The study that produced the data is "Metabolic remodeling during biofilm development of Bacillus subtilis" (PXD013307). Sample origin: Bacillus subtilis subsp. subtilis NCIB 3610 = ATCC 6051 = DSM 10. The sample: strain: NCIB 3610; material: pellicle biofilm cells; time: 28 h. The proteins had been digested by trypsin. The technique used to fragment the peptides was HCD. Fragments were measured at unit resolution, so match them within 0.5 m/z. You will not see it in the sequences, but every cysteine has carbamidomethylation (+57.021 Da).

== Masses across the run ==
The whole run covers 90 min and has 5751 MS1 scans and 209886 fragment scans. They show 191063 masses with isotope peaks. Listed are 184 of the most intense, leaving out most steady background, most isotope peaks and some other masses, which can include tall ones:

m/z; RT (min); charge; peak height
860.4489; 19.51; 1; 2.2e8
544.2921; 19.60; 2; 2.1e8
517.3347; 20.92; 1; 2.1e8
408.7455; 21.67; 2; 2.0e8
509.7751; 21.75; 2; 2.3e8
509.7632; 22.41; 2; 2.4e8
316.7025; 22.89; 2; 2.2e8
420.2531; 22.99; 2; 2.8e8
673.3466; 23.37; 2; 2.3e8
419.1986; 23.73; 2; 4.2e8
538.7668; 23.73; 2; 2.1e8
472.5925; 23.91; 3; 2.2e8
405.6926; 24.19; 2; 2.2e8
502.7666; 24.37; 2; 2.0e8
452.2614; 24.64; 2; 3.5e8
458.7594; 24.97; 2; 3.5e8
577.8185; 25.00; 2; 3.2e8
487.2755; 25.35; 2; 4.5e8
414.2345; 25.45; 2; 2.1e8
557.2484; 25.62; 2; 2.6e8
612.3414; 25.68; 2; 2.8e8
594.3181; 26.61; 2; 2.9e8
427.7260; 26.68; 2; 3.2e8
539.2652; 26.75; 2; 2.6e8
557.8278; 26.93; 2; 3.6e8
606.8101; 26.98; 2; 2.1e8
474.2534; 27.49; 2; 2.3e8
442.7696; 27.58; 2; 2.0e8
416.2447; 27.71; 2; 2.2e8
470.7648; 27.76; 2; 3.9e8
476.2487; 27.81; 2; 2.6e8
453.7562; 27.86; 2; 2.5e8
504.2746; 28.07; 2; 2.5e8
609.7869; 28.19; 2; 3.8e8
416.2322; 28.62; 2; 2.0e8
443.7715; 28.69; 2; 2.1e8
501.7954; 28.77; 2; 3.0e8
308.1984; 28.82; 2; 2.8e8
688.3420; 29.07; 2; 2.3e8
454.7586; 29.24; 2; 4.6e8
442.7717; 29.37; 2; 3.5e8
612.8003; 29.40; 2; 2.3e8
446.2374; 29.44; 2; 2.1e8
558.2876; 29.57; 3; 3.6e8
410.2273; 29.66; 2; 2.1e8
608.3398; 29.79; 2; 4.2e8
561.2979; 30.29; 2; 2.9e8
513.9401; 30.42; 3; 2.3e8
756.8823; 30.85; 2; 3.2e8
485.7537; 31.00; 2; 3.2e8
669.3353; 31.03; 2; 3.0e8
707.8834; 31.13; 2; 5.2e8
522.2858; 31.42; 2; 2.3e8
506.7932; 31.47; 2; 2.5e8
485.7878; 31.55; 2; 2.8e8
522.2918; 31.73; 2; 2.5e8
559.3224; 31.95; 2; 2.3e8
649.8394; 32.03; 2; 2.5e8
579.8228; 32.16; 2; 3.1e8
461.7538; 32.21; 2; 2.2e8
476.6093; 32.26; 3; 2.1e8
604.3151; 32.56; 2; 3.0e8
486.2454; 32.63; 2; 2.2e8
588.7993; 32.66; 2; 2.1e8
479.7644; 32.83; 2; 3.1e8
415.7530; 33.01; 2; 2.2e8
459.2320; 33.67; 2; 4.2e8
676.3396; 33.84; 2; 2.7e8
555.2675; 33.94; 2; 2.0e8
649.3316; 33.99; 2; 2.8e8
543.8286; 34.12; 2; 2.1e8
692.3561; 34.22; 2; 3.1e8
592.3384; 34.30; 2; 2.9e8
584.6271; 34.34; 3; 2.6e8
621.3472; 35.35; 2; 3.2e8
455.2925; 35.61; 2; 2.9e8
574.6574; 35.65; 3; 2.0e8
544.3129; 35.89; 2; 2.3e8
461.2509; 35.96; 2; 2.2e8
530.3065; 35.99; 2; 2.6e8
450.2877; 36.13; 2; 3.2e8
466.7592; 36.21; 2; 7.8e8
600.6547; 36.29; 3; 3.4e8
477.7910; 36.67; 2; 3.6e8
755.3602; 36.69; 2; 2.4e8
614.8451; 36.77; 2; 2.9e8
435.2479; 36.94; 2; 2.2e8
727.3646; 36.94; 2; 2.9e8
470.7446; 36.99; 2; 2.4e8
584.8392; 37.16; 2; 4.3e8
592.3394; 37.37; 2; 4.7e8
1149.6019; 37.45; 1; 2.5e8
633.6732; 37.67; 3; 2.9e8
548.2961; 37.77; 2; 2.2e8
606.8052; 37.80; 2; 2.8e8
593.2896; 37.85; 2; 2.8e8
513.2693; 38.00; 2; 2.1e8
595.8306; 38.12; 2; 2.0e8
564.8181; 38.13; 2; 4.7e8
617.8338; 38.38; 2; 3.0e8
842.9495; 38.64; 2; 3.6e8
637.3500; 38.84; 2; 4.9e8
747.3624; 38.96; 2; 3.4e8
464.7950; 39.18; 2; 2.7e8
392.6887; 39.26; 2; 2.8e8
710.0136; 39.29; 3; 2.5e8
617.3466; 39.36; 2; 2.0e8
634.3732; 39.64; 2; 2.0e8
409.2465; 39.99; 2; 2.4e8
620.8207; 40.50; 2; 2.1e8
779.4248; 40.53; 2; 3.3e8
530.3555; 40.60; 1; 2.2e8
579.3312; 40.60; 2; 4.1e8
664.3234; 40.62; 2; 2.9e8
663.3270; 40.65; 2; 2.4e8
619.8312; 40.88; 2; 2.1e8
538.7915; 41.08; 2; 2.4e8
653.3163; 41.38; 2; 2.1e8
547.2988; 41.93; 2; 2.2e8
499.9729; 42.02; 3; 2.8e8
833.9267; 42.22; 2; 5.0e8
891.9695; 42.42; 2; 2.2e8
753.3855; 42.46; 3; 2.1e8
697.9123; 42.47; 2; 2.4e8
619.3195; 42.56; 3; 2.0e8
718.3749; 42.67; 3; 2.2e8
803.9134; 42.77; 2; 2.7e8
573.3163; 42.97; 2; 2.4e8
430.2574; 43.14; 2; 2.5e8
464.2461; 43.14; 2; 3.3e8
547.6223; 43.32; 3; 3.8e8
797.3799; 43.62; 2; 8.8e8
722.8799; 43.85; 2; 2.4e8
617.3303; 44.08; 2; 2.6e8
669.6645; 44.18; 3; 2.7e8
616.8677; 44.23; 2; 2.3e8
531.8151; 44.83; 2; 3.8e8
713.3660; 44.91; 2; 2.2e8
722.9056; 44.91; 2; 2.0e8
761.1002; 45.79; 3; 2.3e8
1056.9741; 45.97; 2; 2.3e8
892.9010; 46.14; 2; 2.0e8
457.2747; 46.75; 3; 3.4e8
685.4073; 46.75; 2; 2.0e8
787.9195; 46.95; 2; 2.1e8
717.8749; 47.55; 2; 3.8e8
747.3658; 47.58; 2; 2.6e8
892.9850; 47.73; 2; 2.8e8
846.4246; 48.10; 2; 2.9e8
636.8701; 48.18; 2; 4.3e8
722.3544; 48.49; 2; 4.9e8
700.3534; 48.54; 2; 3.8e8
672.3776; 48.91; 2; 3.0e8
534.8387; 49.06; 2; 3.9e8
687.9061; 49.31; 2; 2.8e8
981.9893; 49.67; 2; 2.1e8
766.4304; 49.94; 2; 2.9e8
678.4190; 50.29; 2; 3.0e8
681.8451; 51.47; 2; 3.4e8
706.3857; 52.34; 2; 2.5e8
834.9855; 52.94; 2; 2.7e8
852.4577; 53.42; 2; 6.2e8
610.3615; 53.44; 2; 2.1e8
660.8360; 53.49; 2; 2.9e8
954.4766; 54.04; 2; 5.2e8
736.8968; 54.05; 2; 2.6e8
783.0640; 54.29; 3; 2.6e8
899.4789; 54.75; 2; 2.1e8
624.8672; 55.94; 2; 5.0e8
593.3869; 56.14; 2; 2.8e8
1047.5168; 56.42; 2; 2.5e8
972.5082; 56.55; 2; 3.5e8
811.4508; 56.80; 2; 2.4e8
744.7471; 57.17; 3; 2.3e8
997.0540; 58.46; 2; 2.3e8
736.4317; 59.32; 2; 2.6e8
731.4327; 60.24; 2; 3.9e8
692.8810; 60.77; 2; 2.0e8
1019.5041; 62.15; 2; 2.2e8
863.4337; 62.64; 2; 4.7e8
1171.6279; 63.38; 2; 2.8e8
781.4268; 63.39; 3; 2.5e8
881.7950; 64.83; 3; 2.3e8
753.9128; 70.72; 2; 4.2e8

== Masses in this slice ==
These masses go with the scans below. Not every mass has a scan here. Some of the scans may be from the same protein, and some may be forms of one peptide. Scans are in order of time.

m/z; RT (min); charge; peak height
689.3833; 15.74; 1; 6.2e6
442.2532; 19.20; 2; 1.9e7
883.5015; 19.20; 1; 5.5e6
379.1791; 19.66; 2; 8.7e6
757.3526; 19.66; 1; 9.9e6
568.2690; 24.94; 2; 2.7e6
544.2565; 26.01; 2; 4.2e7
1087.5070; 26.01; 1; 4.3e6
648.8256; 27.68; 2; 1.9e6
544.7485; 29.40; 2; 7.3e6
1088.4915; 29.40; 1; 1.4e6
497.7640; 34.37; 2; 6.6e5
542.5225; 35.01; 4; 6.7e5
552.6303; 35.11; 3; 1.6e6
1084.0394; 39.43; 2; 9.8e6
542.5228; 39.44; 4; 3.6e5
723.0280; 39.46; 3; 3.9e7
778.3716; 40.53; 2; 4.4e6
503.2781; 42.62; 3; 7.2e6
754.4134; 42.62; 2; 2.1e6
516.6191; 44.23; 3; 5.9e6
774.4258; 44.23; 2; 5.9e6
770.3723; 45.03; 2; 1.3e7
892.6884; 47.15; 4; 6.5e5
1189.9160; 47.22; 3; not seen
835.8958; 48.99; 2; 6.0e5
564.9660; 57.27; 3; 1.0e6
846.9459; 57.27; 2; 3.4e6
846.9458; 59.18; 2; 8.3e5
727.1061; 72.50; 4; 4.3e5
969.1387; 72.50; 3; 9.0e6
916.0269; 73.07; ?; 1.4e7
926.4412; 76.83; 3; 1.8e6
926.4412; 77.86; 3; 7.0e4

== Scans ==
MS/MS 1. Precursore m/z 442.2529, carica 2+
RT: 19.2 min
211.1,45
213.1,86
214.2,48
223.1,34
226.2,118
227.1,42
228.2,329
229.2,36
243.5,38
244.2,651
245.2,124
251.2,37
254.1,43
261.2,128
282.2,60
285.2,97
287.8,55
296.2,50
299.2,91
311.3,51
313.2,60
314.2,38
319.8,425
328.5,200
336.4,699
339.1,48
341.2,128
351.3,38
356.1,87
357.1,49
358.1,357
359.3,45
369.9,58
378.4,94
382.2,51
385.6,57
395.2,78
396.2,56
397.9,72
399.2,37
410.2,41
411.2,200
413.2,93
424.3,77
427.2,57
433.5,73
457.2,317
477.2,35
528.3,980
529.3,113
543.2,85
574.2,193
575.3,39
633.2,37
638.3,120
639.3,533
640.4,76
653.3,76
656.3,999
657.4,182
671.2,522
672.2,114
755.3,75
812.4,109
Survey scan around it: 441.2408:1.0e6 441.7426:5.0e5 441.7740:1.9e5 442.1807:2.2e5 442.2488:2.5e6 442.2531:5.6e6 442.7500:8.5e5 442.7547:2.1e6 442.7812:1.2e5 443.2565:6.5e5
Ranked matches: {"AGVQAVNPK": "firm"}
Protein: ABC transporter guanosine-binding protein NupN (nupN, O05252)
Interpreted peaks:
* 226.2 = y(2)-H2O
* 228.2 = b(3)
* 244.2 = y(2)
* 339.1 = b(4)-NH3
* 341.2 = y(3)-NH3
* 356.1 = b(4)
* 358.1 = y(3)
* 359.3 = y(3) M+1
* 378.4 = y(7)²⁺
* 410.2 = b(5)-NH3
* 427.2 = b(5)
* 457.2 = y(4)
* 528.3 = y(5)
* 529.3 = y(5) M+1
* 638.3 = y(6)-H2O
* 639.3 = y(6)-NH3
* 656.3 = y(6)
* 657.4 = y(6) M+1
* 812.4 = y(8)

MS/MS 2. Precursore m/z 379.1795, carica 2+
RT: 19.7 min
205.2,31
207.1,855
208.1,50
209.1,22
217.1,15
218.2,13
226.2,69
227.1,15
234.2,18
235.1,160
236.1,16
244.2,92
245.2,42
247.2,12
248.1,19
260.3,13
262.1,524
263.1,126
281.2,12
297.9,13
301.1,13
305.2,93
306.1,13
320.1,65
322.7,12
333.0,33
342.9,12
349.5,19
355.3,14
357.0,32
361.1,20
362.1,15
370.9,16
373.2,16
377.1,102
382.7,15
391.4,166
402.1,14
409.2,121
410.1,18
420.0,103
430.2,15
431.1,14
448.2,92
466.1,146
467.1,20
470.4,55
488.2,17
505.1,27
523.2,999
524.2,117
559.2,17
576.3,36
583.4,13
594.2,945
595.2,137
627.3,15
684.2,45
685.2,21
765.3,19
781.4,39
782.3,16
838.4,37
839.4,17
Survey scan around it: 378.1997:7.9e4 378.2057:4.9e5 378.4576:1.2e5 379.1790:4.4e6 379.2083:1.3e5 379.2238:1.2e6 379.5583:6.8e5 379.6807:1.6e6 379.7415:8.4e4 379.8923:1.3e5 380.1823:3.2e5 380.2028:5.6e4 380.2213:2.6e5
Ranked matches: {"YAGGFDK": "firm"}
Protein: ABC transporter guanosine-binding protein NupN (nupN, O05252)
Interpreted peaks:
* 207.1 = a(2)
* 235.1 = b(2)
* 244.2 = y(2)-H2O
* 262.1 = y(2)
* 409.2 = y(3)
* 410.1 = y(3) M+1
* 448.2 = y(4)-H2O
* 466.1 = y(4)
* 467.1 = y(4) M+1
* 505.1 = y(5)-H2O
* 523.2 = y(5)
* 524.2 = y(5) M+1
* 576.3 = y(6)-H2O
* 594.2 = y(6)
* 595.2 = y(6) M+1

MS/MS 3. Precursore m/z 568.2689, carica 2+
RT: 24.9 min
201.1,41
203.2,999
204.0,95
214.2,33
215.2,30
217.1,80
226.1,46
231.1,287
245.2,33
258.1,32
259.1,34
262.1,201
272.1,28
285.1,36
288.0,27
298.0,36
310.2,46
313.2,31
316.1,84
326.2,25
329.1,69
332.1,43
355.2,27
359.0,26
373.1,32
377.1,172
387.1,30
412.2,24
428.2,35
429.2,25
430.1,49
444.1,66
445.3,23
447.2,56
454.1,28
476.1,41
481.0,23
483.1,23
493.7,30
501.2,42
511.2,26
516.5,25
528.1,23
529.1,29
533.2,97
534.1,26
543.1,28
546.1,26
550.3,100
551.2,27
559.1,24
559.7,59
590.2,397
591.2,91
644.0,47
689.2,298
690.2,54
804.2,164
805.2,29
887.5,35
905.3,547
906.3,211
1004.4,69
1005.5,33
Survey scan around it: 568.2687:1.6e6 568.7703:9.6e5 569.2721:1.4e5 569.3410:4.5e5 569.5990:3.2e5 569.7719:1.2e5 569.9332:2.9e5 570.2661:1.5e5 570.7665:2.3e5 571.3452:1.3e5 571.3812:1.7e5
Ranked matches: {"MVTDVGGVDDK": "firm"}
Protein: ABC transporter guanosine-binding protein NupN (nupN, O05252)
Interpreted peaks:
* 203.2 = a(2)
* 231.1 = b(2)
* 262.1 = y(2)
* 332.1 = b(3)
* 359.0 = y(3)-H2O
* 377.1 = y(3)
* 447.2 = b(4)
* 476.1 = y(4)
* 528.1 = b(5)-H2O
* 533.2 = y(5)
* 534.1 = y(5) M+1
* 546.1 = b(5)
* 590.2 = y(6)
* 591.2 = y(6) M+1
* 689.2 = y(7)
* 690.2 = y(7) M+1
* 804.2 = y(8)
* 805.2 = y(8) M+1
* 905.3 = y(9)
* 906.3 = y(9) M+1
* 1004.4 = y(10)
* 1005.5 = y(10) M+1

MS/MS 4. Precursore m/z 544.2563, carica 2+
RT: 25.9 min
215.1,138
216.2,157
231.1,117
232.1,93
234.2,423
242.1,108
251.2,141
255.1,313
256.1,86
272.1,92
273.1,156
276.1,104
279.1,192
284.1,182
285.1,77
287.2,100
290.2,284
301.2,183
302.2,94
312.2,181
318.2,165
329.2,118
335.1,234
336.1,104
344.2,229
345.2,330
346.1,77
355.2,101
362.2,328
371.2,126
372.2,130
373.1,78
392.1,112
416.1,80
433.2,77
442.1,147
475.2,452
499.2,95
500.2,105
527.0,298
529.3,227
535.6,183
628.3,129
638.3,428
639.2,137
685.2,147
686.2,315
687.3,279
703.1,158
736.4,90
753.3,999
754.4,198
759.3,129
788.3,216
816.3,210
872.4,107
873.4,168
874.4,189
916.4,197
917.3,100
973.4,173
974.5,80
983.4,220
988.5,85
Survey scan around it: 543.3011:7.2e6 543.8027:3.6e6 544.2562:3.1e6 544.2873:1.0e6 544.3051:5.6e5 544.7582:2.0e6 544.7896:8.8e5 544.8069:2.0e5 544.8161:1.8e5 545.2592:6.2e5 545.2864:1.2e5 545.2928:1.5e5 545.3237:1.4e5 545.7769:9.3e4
Ranked matches: {"NGYDYLQSK": "firm"}
Protein: ABC transporter guanosine-binding protein NupN (nupN, O05252)
Interpreted peaks:
* 234.2 = y(2)
* 335.1 = b(3)
* 344.2 = y(3)-H2O
* 362.2 = y(3)
* 433.2 = b(4)-NH3
* 475.2 = y(4)
* 638.3 = y(5)
* 639.2 = y(5) M+1
* 753.3 = y(6)
* 754.4 = y(6) M+1
* 916.4 = y(7)
* 917.3 = y(7) M+1
* 973.4 = y(8)
* 974.5 = y(8) M+1

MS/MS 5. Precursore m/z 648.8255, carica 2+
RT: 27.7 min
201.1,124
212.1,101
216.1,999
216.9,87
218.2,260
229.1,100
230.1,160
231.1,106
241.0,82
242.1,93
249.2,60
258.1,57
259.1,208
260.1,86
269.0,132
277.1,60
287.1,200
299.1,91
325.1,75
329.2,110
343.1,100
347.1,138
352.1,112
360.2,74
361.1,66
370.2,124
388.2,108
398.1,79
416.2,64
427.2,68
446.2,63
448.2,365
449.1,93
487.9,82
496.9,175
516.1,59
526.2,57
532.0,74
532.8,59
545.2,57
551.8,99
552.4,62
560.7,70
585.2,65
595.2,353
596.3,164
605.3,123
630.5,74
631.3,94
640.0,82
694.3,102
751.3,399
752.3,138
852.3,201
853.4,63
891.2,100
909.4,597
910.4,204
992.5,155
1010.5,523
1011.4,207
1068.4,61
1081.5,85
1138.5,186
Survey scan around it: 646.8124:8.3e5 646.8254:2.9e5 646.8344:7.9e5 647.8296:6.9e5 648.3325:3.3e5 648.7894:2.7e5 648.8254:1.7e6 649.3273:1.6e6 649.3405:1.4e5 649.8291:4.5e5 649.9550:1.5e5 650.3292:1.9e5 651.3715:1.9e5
Ranked matches: {"SAGATGTGVFTEAK": "firm"}
Protein: ABC transporter guanosine-binding protein NupN (nupN, O05252)
Interpreted peaks:
* 201.1 = y(2)-NH3
* 216.1 = b(3)
* 218.2 = y(2)
* 259.1 = a(4)
* 269.0 = b(4)-H2O
* 287.1 = b(4)
* 329.2 = y(3)-H2O
* 347.1 = y(3)
* 360.2 = a(5)
* 370.2 = b(5)-H2O
* 388.2 = b(5)
* 427.2 = b(6)-H2O
* 446.2 = y(9)-H2O²⁺
* 448.2 = y(4)
* 449.1 = y(4) M+1
* 585.2 = b(8)-H2O
* 595.2 = y(5)
* 596.3 = y(5) M+1
* 605.3 = y(13)²⁺
* 640.0 = precursor-H2O²⁺
* 694.3 = y(6)
* 751.3 = y(7)
* 752.3 = y(7) M+1
* 852.3 = y(8)
* 853.4 = y(8) M+1
* 909.4 = y(9)
* 910.4 = y(9) M+1
* 1010.5 = y(10)
* 1011.4 = y(10) M+1
* 1081.5 = y(11)
* 1138.5 = y(12)

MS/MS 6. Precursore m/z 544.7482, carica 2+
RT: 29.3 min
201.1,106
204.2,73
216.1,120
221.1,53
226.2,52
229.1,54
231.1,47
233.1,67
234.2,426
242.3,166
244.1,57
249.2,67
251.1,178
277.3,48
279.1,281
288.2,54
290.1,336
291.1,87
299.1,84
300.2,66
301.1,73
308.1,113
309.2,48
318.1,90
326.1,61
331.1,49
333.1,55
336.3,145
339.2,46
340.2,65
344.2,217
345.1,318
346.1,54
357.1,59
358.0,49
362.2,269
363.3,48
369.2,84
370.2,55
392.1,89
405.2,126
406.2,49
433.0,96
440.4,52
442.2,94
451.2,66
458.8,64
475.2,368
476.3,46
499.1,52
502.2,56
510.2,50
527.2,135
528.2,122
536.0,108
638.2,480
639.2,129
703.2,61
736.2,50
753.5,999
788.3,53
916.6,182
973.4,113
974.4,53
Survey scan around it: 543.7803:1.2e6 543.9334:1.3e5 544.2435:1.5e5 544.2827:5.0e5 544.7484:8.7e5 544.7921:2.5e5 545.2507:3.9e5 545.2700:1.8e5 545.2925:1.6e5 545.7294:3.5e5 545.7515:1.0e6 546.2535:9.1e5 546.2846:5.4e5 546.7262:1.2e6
Compared with scan 4, this peptide measures about 0.98 Da heavier. Shared peaks include scan 4's y(2), y(3), y(4), y(5), y(6), y(7) and y(8).
Ranked matches: {"N[+0.9840]GYDYLQSK": "firm"}
Protein: ABC transporter guanosine-binding protein NupN (nupN, O05252)
Interpreted peaks:
* 216.1 = y(2)-H2O
* 234.2 = y(2)
* 308.1 = a(3)
* 318.1 = b(3)-H2O
* 336.3 = b(3)
* 344.2 = y(3)-H2O
* 345.1 = y(3)-NH3
* 362.2 = y(3)
* 363.3 = y(3) M+1
* 433.0 = b(4)-H2O
* 451.2 = b(4)
* 458.8 = y(7)²⁺
* 475.2 = y(4)
* 476.3 = y(4) M+1
* 536.0 = precursor-H2O²⁺
* 638.2 = y(5)
* 639.2 = y(5) M+1
* 753.5 = y(6)
* 916.6 = y(7)
* 973.4 = y(8)
* 974.4 = y(8) M+1

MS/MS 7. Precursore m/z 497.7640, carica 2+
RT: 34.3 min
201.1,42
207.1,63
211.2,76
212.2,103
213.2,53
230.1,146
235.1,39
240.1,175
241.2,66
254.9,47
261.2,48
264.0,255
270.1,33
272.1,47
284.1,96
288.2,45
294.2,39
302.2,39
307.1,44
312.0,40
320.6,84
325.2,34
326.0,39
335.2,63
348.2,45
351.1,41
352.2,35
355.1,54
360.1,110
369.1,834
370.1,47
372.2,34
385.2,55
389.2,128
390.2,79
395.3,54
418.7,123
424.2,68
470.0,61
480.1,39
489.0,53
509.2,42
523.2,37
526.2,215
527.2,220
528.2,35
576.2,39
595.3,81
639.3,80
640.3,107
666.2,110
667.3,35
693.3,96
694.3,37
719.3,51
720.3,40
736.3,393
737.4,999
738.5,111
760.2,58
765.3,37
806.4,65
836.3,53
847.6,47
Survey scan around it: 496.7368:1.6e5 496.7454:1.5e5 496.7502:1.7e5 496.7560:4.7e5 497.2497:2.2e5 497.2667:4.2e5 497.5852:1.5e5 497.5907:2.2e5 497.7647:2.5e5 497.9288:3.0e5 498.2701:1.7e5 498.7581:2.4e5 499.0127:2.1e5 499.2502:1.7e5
Ranked matches: {"DNVASITFK": "fair"}
Protein: ABC transporter guanosine-binding protein NupN (nupN, O05252), if the peptide is right
Interpreted peaks:
* 212.2 = b(2)-H2O
* 230.1 = b(2)
* 294.2 = y(2)
* 395.3 = y(3)
* 595.3 = y(5)
* 666.2 = y(6)
* 667.3 = y(6) M+1

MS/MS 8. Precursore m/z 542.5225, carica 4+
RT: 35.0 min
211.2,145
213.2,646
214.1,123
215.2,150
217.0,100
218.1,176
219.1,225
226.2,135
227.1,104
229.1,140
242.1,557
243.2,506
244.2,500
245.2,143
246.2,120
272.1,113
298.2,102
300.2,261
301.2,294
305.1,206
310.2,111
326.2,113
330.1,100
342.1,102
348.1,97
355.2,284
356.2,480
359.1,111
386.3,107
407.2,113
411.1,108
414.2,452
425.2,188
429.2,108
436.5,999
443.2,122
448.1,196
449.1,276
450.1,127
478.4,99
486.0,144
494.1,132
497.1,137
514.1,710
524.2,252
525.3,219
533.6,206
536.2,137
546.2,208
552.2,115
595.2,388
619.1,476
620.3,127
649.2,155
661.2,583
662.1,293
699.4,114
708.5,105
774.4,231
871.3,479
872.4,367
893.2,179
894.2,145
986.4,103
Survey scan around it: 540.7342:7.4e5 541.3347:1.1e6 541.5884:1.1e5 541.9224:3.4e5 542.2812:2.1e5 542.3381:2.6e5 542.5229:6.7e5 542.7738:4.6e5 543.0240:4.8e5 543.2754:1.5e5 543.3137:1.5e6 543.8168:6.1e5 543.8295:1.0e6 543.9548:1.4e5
Relative to scan 5, this peptide measures about 870.42 Da heavier. The peaks in common include that scan's y(2), y(4) and y(5).
Ranked matches: {"SGVDVIYHSAGATGTGVFTEAK": "good"}
Protein: ABC transporter guanosine-binding protein NupN (nupN, O05252)
Interpreted peaks:
* 218.1 = y(2)
* 330.1 = y(3)-NH3
* 359.1 = b(4)
* 436.5 = b(8)²⁺
* 448.1 = y(4)
* 595.2 = y(5)
* 649.2 = y(14)²⁺ or b(14)-H2O²⁺
* 871.3 = b(8)

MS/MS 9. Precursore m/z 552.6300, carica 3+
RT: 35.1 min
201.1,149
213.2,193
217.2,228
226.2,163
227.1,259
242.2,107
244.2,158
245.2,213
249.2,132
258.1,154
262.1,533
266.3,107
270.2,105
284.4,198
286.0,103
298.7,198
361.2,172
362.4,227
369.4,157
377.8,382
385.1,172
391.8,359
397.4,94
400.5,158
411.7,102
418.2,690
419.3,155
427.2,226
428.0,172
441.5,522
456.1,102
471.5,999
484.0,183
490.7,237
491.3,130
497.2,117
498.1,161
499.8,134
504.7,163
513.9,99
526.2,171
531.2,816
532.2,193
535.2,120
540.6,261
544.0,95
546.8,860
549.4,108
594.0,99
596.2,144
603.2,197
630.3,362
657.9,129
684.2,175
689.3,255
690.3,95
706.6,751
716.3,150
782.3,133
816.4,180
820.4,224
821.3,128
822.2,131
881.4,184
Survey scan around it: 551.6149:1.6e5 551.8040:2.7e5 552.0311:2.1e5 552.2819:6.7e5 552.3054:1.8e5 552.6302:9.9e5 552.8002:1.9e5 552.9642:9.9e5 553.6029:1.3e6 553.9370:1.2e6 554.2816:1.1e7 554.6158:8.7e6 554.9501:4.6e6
Ranked matches: {"EDPKRDVWVIGVDK": "firm"}
Protein: ABC transporter guanosine-binding protein NupN (nupN, O05252)
Interpreted peaks:
* 262.1 = y(2)
* 266.3 = y(5)²⁺
* 361.2 = y(3)
* 418.2 = y(4)
* 419.3 = y(4) M+1
* 471.5 = y(12)³⁺
* 513.9 = b(8)²⁺
* 531.2 = y(5)
* 532.2 = y(5) M+1
* 546.8 = precursor-H2O³⁺
* 594.0 = y(10)²⁺
* 630.3 = y(6)
* 657.9 = y(11)²⁺
* 706.6 = y(12)²⁺
* 816.4 = y(7)

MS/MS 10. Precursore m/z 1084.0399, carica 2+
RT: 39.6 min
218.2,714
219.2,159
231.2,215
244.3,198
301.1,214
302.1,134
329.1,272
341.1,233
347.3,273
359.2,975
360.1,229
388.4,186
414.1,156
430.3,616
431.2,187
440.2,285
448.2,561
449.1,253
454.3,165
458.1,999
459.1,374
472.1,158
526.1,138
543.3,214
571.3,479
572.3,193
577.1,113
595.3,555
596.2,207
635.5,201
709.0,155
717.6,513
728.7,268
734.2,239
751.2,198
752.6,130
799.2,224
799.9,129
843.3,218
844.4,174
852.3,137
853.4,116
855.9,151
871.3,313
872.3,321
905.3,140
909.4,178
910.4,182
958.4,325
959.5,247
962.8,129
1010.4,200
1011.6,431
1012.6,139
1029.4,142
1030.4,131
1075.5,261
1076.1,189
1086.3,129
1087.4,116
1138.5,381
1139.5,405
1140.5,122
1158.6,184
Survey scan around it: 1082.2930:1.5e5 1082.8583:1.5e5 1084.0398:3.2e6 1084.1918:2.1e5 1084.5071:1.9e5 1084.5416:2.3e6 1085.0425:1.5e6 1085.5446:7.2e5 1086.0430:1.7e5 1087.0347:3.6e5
The same neutral mass as scan 8, at another charge, but 5 min later. The peaks in common include that scan's b(4), b(8), y(2), y(4) and y(5).
Ranked matches: {"SGVDVIYHSAGATGTGVFTEAK": "firm"}
Protein: ABC transporter guanosine-binding protein NupN (nupN, O05252)
Interpreted peaks:
* 218.2 = y(2)
* 329.1 = y(3)-H2O
* 341.1 = b(4)-H2O
* 347.3 = y(3)
* 359.2 = b(4)
* 360.1 = b(4) M+1
* 440.2 = b(5)-H2O
* 448.2 = y(4)
* 458.1 = b(5)
* 459.1 = b(5) M+1
* 543.3 = a(6)
* 571.3 = b(6)
* 572.3 = b(6) M+1
* 595.3 = y(5)
* 596.2 = y(5) M+1
* 717.6 = y(15)²⁺
* 843.3 = a(8)
* 852.3 = y(8)
* 871.3 = b(8)
* 909.4 = y(9)
* 958.4 = b(9)
* 959.5 = b(9) M+1
* 1010.4 = y(10)
* 1029.4 = b(10)
* 1138.5 = y(12)
* 1139.5 = b(12)-H2O
* 1140.5 = b(12)-H2O M+1

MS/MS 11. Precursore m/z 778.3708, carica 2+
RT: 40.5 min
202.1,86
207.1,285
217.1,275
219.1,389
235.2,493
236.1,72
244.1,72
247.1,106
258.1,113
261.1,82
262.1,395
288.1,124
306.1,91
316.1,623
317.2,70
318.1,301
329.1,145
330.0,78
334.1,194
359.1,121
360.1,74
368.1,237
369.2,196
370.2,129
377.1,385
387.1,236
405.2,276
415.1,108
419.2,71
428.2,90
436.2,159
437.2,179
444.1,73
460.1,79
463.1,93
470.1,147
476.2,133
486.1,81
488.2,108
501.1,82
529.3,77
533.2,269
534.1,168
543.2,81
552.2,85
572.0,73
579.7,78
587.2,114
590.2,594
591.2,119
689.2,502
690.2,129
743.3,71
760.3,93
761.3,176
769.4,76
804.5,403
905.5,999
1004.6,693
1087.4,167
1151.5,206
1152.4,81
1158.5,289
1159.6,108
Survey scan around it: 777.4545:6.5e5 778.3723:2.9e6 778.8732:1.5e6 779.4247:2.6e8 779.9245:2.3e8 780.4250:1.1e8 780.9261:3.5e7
Compared with scan 3, this peptide measures about 420.20 Da heavier. Shared peaks include scan 3's y(3), y(4), y(5), y(6), y(7), y(8), y(9) and y(10).
Ranked matches: {"FSVAM[+15.9949]VTDVGGVDDK": "firm"}
Protein: ABC transporter guanosine-binding protein NupN (nupN, O05252)
Interpreted peaks:
* 207.1 = a(2)
* 217.1 = b(2)-H2O
* 235.2 = b(2)
* 244.1 = y(2)-H2O
* 262.1 = y(2)
* 306.1 = a(3)
* 316.1 = b(3)-H2O
* 334.1 = b(3)
* 359.1 = y(3)-H2O
* 377.1 = y(3)
* 387.1 = b(4)-H2O
* 405.2 = b(4)
* 444.1 = y(9)-H2O²⁺
* 476.2 = y(4)
* 533.2 = y(5)
* 552.2 = b(5)
* 590.2 = y(6)
* 591.2 = y(6) M+1
* 689.2 = y(7)
* 690.2 = y(7) M+1
* 769.4 = precursor-H2O²⁺
* 804.5 = y(8)
* 905.5 = y(9)
* 1004.6 = y(10)
* 1151.5 = y(11)
* 1152.4 = y(11) M+1

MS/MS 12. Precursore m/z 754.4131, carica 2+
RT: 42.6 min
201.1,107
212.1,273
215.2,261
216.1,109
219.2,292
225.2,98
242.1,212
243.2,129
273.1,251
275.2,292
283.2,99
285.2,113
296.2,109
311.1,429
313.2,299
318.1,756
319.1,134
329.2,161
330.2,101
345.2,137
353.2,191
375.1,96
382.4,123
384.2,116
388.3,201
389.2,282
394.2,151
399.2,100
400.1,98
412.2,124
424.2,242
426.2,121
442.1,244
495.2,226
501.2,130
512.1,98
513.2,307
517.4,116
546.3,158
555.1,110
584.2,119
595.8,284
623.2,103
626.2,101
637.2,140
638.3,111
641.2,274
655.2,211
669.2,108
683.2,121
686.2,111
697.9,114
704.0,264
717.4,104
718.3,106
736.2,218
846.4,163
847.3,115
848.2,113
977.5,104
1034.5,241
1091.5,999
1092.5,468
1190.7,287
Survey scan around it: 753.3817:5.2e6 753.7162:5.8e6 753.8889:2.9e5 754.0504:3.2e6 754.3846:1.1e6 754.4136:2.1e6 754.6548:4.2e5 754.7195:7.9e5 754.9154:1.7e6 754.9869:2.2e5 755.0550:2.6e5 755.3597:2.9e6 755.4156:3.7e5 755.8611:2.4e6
Ranked matches: {"IGFVGGMESELIKK": "firm"}
Protein: ABC transporter guanosine-binding protein NupN (nupN, O05252)
Interpreted peaks:
* 275.2 = y(2)
* 318.1 = b(3)
* 388.3 = y(3)
* 389.2 = a(4)
* 399.2 = b(4)-H2O
* 501.2 = y(4)
* 513.2 = b(6)-H2O
* 546.3 = y(10)²⁺
* 595.8 = y(11)²⁺
* 697.9 = y(13)²⁺
* 717.4 = y(6)
* 846.4 = y(7)
* 977.5 = y(8)
* 1034.5 = y(9)
* 1091.5 = y(10)
* 1092.5 = y(10) M+1
* 1190.7 = y(11)

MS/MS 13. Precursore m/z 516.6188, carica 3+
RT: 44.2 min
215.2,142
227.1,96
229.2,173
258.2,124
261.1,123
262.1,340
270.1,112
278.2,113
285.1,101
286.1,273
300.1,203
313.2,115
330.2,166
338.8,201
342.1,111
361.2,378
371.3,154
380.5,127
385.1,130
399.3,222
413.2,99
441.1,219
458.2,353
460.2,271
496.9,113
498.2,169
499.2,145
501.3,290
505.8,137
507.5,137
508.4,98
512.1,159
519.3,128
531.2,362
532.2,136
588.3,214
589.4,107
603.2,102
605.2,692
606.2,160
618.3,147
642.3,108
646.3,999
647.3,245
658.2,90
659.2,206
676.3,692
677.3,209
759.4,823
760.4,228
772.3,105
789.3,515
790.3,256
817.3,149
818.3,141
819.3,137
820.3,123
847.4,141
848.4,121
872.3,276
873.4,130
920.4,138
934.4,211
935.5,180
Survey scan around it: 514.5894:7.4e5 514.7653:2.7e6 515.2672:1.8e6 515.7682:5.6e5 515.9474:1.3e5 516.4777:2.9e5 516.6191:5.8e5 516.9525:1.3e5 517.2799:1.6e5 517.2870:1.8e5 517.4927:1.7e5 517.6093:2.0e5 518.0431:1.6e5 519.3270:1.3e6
Ranked matches: {"KNTNFAIIDAVVDK": "firm"}
Protein: ABC transporter guanosine-binding protein NupN (nupN, O05252)
Interpreted peaks:
* 262.1 = y(2)
* 338.8 = b(6)²⁺
* 361.2 = y(3)
* 441.1 = b(4)-NH3
* 458.2 = b(4)
* 460.2 = y(4)
* 531.2 = y(5)
* 532.2 = y(5) M+1
* 603.2 = y(11)²⁺
* 605.2 = b(5)
* 606.2 = b(5) M+1
* 646.3 = y(6)
* 647.3 = y(6) M+1
* 659.2 = b(6)-NH3
* 676.3 = b(6)
* 677.3 = b(6) M+1
* 759.4 = y(7)
* 760.4 = y(7) M+1
* 789.3 = b(7)
* 790.3 = b(7) M+1
* 872.3 = y(8)
* 873.4 = y(8) M+1

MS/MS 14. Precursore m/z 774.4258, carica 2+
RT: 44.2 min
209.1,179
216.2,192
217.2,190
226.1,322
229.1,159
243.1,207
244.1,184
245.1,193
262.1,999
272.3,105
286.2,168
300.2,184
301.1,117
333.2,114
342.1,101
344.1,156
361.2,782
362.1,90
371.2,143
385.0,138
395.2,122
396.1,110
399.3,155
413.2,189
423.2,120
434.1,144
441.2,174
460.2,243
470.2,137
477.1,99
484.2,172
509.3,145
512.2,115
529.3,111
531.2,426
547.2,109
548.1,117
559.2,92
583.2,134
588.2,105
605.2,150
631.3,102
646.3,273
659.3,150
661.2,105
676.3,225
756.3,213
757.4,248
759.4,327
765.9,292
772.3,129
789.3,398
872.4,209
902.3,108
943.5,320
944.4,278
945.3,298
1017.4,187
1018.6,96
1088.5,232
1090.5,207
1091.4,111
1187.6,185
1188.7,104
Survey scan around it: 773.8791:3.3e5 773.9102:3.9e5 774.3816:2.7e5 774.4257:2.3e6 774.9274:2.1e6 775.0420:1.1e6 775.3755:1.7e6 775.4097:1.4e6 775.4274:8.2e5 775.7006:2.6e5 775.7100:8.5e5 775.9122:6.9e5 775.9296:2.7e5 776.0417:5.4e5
Same neutral mass as scan 13, at another charge and at about the same time. Shared peaks include scan 13's b(7), y(2), y(3), y(4), y(5), y(6), y(7) and y(8).
Ranked matches: {"KNTNFAIIDAVVDK": "firm"}
Protein: ABC transporter guanosine-binding protein NupN (nupN, O05252)
Interpreted peaks:
* 226.1 = b(2)-NH3
* 243.1 = b(2)
* 245.1 = y(2)-NH3
* 262.1 = y(2)
* 344.1 = b(3)
* 361.2 = y(3)
* 362.1 = y(3) M+1
* 441.2 = b(4)-NH3
* 460.2 = y(4)
* 531.2 = y(5)
* 588.2 = b(5)-NH3
* 605.2 = b(5)
* 646.3 = y(6)
* 659.3 = b(6)-NH3
* 676.3 = b(6)
* 759.4 = y(7)
* 772.3 = b(7)-NH3
* 789.3 = b(7)
* 872.4 = y(8)
* 943.5 = y(9)
* 1017.4 = b(9)
* 1018.6 = b(9) M+1
* 1088.5 = b(10)
* 1090.5 = y(10)
* 1091.4 = y(10) M+1
* 1187.6 = b(11)
* 1188.7 = b(11) M+1

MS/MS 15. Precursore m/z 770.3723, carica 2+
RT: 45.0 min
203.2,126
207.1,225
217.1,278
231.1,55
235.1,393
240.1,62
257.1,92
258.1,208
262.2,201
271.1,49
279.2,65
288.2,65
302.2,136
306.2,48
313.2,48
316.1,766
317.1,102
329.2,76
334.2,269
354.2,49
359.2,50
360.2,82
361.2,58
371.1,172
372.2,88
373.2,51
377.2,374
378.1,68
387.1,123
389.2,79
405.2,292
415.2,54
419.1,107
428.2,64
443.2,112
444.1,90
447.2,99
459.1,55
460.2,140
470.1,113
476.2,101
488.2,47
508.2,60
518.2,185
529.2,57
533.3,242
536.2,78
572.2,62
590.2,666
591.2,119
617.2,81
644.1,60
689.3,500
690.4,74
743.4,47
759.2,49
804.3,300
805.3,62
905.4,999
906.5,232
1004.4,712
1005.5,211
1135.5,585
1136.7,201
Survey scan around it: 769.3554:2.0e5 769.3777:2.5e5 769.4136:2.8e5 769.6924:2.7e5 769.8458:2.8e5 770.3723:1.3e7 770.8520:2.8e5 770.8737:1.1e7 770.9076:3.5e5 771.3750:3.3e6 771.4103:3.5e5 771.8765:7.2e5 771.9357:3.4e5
Relative to scan 11, the neutral mass is about 16.00 Da lighter. Recurring here: scan 11's y(3), y(4), y(5), y(6), y(7), y(8), y(9) and y(10). Shifted by that mass: that scan's b(5) to 536.2, y(11) to 1135.5.
Ranked matches: {"FSVAMVTDVGGVDDK": "firm"}
Protein: ABC transporter guanosine-binding protein NupN (nupN, O05252)
Interpreted peaks:
* 207.1 = a(2)
* 217.1 = b(2)-H2O
* 235.1 = b(2)
* 262.2 = y(2)
* 306.2 = a(3)
* 316.1 = b(3)-H2O
* 334.2 = b(3)
* 359.2 = y(3)-H2O
* 360.2 = y(3)-NH3
* 377.2 = y(3)
* 378.1 = y(3) M+1
* 387.1 = b(4)-H2O
* 405.2 = b(4)
* 459.1 = y(4)-NH3
* 476.2 = y(4)
* 508.2 = a(5)
* 518.2 = b(5)-H2O
* 533.3 = y(5)
* 536.2 = b(5)
* 572.2 = y(6)-H2O
* 590.2 = y(6)
* 591.2 = y(6) M+1
* 617.2 = b(6)-H2O
* 689.3 = y(7)
* 690.4 = y(7) M+1
* 804.3 = y(8)
* 805.3 = y(8) M+1
* 905.4 = y(9)
* 906.5 = y(9) M+1
* 1004.4 = y(10)
* 1005.5 = y(10) M+1
* 1135.5 = y(11)
* 1136.7 = y(11) M+1

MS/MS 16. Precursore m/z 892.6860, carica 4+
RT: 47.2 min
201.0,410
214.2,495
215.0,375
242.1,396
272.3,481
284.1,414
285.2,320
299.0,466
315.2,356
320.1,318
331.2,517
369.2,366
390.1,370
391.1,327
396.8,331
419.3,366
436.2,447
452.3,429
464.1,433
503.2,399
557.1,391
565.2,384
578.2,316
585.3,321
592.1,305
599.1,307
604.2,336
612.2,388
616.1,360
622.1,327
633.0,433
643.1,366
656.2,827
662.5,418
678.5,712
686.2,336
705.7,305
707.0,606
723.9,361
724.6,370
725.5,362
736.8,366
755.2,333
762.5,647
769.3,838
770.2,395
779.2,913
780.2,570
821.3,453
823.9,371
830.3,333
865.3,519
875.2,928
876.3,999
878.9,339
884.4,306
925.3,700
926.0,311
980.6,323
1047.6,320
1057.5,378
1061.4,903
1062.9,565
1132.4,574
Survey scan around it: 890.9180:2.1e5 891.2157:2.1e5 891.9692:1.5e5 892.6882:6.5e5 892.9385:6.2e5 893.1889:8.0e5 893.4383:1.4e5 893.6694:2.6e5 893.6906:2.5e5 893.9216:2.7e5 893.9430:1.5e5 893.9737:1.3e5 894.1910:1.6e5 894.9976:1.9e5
Ranked matches: {"RDVWVIGVDKDQYAEGQVEGTDDNVTLTSMVK": "firm"}
Protein: ABC transporter guanosine-binding protein NupN (nupN, O05252)
Interpreted peaks:
* 464.1 = y(4)
* 557.1 = b(4)
* 565.2 = y(5)
* 656.2 = b(5)
* 678.5 = y(6)
* 769.3 = b(6)
* 770.2 = b(6) M+1
* 779.2 = y(7)
* 780.2 = y(7) M+1
* 925.3 = b(8)
* 980.6 = b(17)²⁺

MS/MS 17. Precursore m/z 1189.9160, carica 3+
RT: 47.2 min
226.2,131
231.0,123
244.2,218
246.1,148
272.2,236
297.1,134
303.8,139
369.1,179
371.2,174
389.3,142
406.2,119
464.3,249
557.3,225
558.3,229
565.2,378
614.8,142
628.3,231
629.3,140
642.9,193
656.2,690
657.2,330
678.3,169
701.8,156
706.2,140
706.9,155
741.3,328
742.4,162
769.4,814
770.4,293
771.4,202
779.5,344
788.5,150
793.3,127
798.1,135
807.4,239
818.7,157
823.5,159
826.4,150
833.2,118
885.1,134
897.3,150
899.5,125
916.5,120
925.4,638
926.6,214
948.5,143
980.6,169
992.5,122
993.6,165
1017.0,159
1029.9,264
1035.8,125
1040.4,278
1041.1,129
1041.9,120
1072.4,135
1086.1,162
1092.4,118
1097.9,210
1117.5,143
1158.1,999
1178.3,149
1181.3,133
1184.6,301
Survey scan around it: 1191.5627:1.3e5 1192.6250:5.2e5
Same neutral mass as scan 16, in a different charge state and at about the same time. Recurring here: that scan's b(5), b(6), b(8), b(17)²⁺, y(4), y(5), y(6) and y(7).
Ranked matches: {"RDVWVIGVDKDQYAEGQVEGTDDNVTLTSMVK": "firm"}
Protein: ABC transporter guanosine-binding protein NupN (nupN, O05252)
Interpreted peaks:
* 244.2 = a(2)
* 246.1 = y(2)
* 272.2 = b(2)
* 371.2 = b(3)
* 464.3 = y(4)
* 557.3 = b(4)
* 565.2 = y(5)
* 656.2 = b(5)
* 657.2 = b(5) M+1
* 678.3 = y(6)
* 769.4 = b(6)
* 770.4 = b(6) M+1
* 779.5 = y(7)
* 823.5 = b(14)²⁺
* 826.4 = b(7)
* 916.5 = b(16)²⁺
* 925.4 = b(8)
* 926.6 = b(8) M+1
* 980.6 = b(17)²⁺
* 992.5 = y(9)
* 1029.9 = b(18)²⁺
* 1040.4 = b(9)

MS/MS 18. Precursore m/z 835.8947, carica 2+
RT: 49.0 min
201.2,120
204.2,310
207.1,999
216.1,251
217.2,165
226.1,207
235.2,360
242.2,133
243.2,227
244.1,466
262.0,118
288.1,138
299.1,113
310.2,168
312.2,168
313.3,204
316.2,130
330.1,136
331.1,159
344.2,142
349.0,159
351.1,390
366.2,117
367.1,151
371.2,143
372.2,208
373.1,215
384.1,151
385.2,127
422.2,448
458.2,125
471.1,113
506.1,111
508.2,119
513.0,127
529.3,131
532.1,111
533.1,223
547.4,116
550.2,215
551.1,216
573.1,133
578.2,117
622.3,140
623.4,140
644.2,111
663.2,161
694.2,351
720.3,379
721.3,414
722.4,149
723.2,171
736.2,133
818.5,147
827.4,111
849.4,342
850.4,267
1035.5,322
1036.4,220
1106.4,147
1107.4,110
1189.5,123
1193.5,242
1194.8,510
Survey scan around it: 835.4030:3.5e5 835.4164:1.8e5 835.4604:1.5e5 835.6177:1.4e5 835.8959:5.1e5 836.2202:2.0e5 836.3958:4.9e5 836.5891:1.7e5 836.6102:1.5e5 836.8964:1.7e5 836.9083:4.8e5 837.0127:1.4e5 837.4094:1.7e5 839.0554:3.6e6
Ranked matches: {"SFNQ[+0.9840]SAWEGIQAFGK": "good"}
Protein: ABC transporter guanosine-binding protein NupN (nupN, O05252)
Interpreted peaks:
* 204.2 = y(2)
* 207.1 = a(2)
* 235.2 = b(2)
* 331.1 = b(3)-H2O
* 349.0 = b(3)
* 351.1 = y(3)
* 422.2 = y(4)
* 550.2 = y(5)
* 663.2 = y(6)
* 720.3 = y(7)
* 849.4 = y(8)
* 1035.5 = y(9)
* 1036.4 = y(9) M+1
* 1106.4 = y(10)
* 1107.4 = y(10) M+1
* 1193.5 = y(11)

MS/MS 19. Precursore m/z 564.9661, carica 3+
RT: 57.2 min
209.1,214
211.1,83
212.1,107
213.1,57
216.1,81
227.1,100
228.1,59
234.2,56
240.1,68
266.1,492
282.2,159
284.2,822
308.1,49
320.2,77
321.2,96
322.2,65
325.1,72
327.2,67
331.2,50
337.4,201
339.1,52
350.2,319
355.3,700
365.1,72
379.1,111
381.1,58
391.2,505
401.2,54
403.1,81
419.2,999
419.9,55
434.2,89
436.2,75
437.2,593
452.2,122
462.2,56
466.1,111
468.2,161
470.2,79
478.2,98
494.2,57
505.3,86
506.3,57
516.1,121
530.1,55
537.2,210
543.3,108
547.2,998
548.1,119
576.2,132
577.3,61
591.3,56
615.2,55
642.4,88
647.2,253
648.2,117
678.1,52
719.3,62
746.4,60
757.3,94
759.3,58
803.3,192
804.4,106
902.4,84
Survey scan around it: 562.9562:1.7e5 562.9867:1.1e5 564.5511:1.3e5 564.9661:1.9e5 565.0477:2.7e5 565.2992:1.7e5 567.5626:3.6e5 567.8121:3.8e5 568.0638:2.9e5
Ranked matches: {"EQEGSFLVGVAAALSSK": "good"}
Protein: ABC transporter guanosine-binding protein NupN (nupN, O05252)
Interpreted peaks:
* 216.1 = y(2)-H2O
* 234.2 = y(2)
* 266.1 = b(5)²⁺
* 321.2 = y(3)
* 434.2 = y(4)
* 452.2 = y(10)²⁺
* 505.3 = y(5)
* 576.2 = y(6)
* 577.3 = y(6) M+1
* 647.2 = y(7)
* 648.2 = y(7) M+1
* 678.1 = b(6)
* 746.4 = y(8)
* 803.3 = y(9)
* 804.4 = y(9) M+1
* 902.4 = y(10)

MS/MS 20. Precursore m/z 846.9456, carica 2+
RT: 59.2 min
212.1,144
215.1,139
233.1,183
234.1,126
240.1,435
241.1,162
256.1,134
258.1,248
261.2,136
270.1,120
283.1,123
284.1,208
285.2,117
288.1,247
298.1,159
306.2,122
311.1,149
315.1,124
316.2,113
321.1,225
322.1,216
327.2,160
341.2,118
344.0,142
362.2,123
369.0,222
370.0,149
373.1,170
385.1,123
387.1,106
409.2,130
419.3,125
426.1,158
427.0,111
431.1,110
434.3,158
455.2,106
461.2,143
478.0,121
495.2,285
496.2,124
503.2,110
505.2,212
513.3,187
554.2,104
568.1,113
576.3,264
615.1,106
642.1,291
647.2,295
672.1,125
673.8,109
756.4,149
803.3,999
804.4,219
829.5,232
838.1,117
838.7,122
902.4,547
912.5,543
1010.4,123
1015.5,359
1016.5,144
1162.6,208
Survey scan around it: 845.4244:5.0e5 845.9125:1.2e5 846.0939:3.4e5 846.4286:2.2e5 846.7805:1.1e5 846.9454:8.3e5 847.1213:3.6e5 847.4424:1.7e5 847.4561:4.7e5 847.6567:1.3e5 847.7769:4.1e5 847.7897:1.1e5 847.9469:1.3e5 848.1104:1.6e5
The same neutral mass as scan 19, at another charge, but 2 min later. The peaks in common include scan 19's y(2), y(3), y(4), y(5), y(6), y(7), y(9) and y(10).
Ranked matches: {"EQEGSFLVGVAAALSSK": "firm"}
Protein: ABC transporter guanosine-binding protein NupN (nupN, O05252)
Interpreted peaks:
* 234.1 = y(2)
* 240.1 = b(2)-H2O
* 258.1 = b(2)
* 321.1 = y(3)
* 369.0 = b(3)-H2O
* 387.1 = b(3)
* 426.1 = b(4)-H2O
* 434.3 = y(4)
* 503.2 = a(5)
* 505.2 = y(5)
* 576.3 = y(6)
* 647.2 = y(7)
* 803.3 = y(9)
* 804.4 = y(9) M+1
* 838.1 = precursor-H2O²⁺
* 902.4 = y(10)
* 1015.5 = y(11)
* 1016.5 = y(11) M+1
* 1162.6 = y(12)

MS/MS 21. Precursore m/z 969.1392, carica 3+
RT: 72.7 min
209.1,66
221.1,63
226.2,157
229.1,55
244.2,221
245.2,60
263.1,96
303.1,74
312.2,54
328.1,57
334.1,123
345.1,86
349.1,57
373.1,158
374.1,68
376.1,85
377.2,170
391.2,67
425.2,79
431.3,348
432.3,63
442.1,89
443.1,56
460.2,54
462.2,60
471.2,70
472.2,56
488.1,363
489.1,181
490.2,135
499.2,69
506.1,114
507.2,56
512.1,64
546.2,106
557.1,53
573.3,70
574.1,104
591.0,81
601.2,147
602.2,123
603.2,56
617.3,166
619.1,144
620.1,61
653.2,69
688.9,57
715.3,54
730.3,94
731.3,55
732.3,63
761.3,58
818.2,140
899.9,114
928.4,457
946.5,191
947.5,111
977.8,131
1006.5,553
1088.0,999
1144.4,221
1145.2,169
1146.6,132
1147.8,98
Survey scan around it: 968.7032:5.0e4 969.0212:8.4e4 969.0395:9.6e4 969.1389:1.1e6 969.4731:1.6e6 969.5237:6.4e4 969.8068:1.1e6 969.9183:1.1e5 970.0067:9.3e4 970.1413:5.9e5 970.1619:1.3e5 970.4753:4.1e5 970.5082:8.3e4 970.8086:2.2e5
Ranked matches: {"ENFDLIYGVGYLMEDSISEIADQRK": "firm"}
Protein: ABC transporter guanosine-binding protein NupN (nupN, O05252)
Interpreted peaks:
* 244.2 = b(2)
* 303.1 = y(2)
* 373.1 = b(3)-H2O
* 391.2 = b(3)
* 431.3 = y(3)
* 432.3 = y(3) M+1
* 488.1 = b(4)-H2O
* 506.1 = b(4)
* 546.2 = y(4)
* 601.2 = b(5)-H2O
* 617.3 = y(5)
* 619.1 = b(5) or y(16)³⁺
* 715.3 = b(6)-NH3
* 730.3 = y(6)
* 731.3 = y(6) M+1
* 732.3 = b(6)
* 761.3 = y(13)²⁺
* 818.2 = y(14)²⁺
* 899.9 = y(15)²⁺
* 928.4 = y(16)²⁺
* 946.5 = y(8)
* 947.5 = y(8) M+1
* 977.8 = y(17)²⁺
* 1006.5 = y(18)²⁺
* 1088.0 = y(19)²⁺
* 1144.4 = y(20)²⁺
* 1146.6 = y(10)

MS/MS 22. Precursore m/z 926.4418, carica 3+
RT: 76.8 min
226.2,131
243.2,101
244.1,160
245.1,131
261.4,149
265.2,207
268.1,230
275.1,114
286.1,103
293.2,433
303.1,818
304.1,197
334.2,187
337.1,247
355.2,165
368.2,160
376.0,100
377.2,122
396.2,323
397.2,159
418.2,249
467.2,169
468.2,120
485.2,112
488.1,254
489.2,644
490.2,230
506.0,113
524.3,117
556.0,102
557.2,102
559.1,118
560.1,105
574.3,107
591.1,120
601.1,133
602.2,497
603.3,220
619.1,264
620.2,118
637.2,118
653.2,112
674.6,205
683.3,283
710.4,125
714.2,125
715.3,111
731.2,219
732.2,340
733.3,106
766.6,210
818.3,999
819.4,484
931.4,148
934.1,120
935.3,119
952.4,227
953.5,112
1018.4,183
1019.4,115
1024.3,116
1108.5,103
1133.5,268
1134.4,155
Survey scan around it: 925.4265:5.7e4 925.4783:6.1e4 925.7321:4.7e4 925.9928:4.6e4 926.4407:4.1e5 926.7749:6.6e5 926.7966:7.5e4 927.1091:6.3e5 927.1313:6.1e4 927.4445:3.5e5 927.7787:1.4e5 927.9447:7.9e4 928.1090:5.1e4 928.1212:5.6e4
Against scan 21, this peptide measures about 128.09 Da lighter. Recurring here: that scan's b(2), b(4) and b(6). Shifted by that mass: that scan's y(3) to 303.1 (y(2) here), y(4) to 418.2 (y(3) here), y(5) to 489.2 (y(4) here), y(6) to 602.2 (y(5) here), y(8) to 818.3 (y(7) here).
Ranked matches: {"ENFDLIYGVGYLMEDSISEIADQR": "firm"}
Protein: ABC transporter guanosine-binding protein NupN (nupN, O05252)
Interpreted peaks:
* 244.1 = b(2)
* 286.1 = y(2)-NH3
* 303.1 = y(2)
* 418.2 = y(3)
* 488.1 = b(4)-H2O
* 489.2 = y(4)
* 490.2 = y(4) M+1
* 506.0 = b(4)
* 601.1 = b(5)-H2O
* 602.2 = y(5)
* 603.3 = y(5) M+1
* 619.1 = b(5)
* 620.2 = b(5) M+1
* 731.2 = y(6)
* 732.2 = b(6)
* 733.3 = b(6) M+1
* 818.3 = y(7)
* 819.4 = y(7) M+1
* 931.4 = y(8)
* 952.4 = b(8)
* 953.5 = b(8) M+1
* 1018.4 = y(9)
* 1019.4 = y(9) M+1
* 1108.5 = b(10)
* 1133.5 = y(10)
* 1134.4 = y(10) M+1

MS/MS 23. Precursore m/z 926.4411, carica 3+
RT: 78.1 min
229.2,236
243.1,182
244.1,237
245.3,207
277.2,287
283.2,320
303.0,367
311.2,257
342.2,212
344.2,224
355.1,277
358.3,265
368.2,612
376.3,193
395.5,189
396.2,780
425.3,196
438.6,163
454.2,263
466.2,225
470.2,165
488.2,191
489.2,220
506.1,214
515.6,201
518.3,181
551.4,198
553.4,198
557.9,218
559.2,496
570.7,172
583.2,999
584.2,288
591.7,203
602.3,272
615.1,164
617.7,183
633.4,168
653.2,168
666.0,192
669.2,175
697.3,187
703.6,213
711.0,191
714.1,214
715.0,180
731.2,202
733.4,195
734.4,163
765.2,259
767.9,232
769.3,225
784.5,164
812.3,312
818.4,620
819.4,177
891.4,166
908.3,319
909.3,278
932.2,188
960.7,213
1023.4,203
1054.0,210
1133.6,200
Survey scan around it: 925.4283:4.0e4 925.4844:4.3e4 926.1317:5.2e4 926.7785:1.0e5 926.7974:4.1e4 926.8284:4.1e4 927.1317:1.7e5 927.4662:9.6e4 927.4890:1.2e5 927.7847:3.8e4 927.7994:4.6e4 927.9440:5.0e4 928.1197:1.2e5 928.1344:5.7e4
Same precursor as scan 22. Recurring here: that scan's b(2), b(4), y(2), y(4), y(5), y(6), y(7) and y(10).
Ranked matches: {"ENFDLIYGVGYLMEDSISEIADQR": "good"}
Protein: ABC transporter guanosine-binding protein NupN (nupN, O05252)
Interpreted peaks:
* 244.1 = b(2)
* 303.0 = y(2)
* 466.2 = y(8)²⁺
* 488.2 = b(4)-H2O
* 489.2 = y(4)
* 506.1 = b(4)
* 602.3 = y(5)
* 697.3 = y(12)²⁺
* 731.2 = y(6)
* 818.4 = y(7)
* 819.4 = y(7) M+1
* 1133.6 = y(10)

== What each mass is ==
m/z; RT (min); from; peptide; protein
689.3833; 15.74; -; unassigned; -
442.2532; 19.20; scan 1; AGVQAVNPK; nupN
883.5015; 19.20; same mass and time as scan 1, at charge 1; AGVQAVNPK; nupN
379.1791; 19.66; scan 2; YAGGFDK; nupN
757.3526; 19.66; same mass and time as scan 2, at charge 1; YAGGFDK; nupN
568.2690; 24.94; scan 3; MVTDVGGVDDK; nupN
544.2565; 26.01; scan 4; NGYDYLQSK; nupN
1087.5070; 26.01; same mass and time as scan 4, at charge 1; NGYDYLQSK; nupN
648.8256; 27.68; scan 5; SAGATGTGVFTEAK; nupN
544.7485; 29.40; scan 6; N[+0.9840]GYDYLQSK; nupN
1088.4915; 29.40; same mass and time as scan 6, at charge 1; N[+0.9840]GYDYLQSK; nupN
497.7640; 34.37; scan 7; DNVASITFK (uncertain); nupN, if the peptide is right
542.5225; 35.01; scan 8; SGVDVIYHSAGATGTGVFTEAK; nupN
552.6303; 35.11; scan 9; EDPKRDVWVIGVDK; nupN
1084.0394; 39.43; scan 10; SGVDVIYHSAGATGTGVFTEAK; nupN
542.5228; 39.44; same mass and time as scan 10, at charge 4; SGVDVIYHSAGATGTGVFTEAK; nupN
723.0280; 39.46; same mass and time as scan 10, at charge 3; SGVDVIYHSAGATGTGVFTEAK; nupN
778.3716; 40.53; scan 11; FSVAM[+15.9949]VTDVGGVDDK; nupN
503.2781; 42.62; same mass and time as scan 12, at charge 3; IGFVGGMESELIKK; nupN
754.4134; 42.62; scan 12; IGFVGGMESELIKK; nupN
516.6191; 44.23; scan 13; KNTNFAIIDAVVDK; nupN
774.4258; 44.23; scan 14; KNTNFAIIDAVVDK; nupN
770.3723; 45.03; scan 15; FSVAMVTDVGGVDDK; nupN
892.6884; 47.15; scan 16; RDVWVIGVDKDQYAEGQVEGTDDNVTLTSMVK; nupN
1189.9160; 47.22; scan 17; RDVWVIGVDKDQYAEGQVEGTDDNVTLTSMVK; nupN
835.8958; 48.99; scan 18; SFNQ[+0.9840]SAWEGIQAFGK; nupN
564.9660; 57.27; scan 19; EQEGSFLVGVAAALSSK; nupN
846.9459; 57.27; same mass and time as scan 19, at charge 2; EQEGSFLVGVAAALSSK; nupN
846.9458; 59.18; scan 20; EQEGSFLVGVAAALSSK; nupN
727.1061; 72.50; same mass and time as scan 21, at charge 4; ENFDLIYGVGYLMEDSISEIADQRK; nupN
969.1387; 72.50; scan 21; ENFDLIYGVGYLMEDSISEIADQRK; nupN
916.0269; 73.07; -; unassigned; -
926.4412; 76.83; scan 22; ENFDLIYGVGYLMEDSISEIADQR; nupN
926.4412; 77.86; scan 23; ENFDLIYGVGYLMEDSISEIADQR; nupN

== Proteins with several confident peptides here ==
- Scans 1, 2, 3, 4, 5, 6, 8, 9, 10, 11, 12, 13, 14, 15, 16, 17, 18, 19, 20, 21, 22 and 23: 15 peptides of ABC transporter guanosine-binding protein NupN (nupN, O05252). These scans cover residues 39-68, 77-85, 100-137, 147-163, 167-180, 187-195, 202-208, 222-243 and 248-283 of its 359 residues. Scan 7 may belong here too.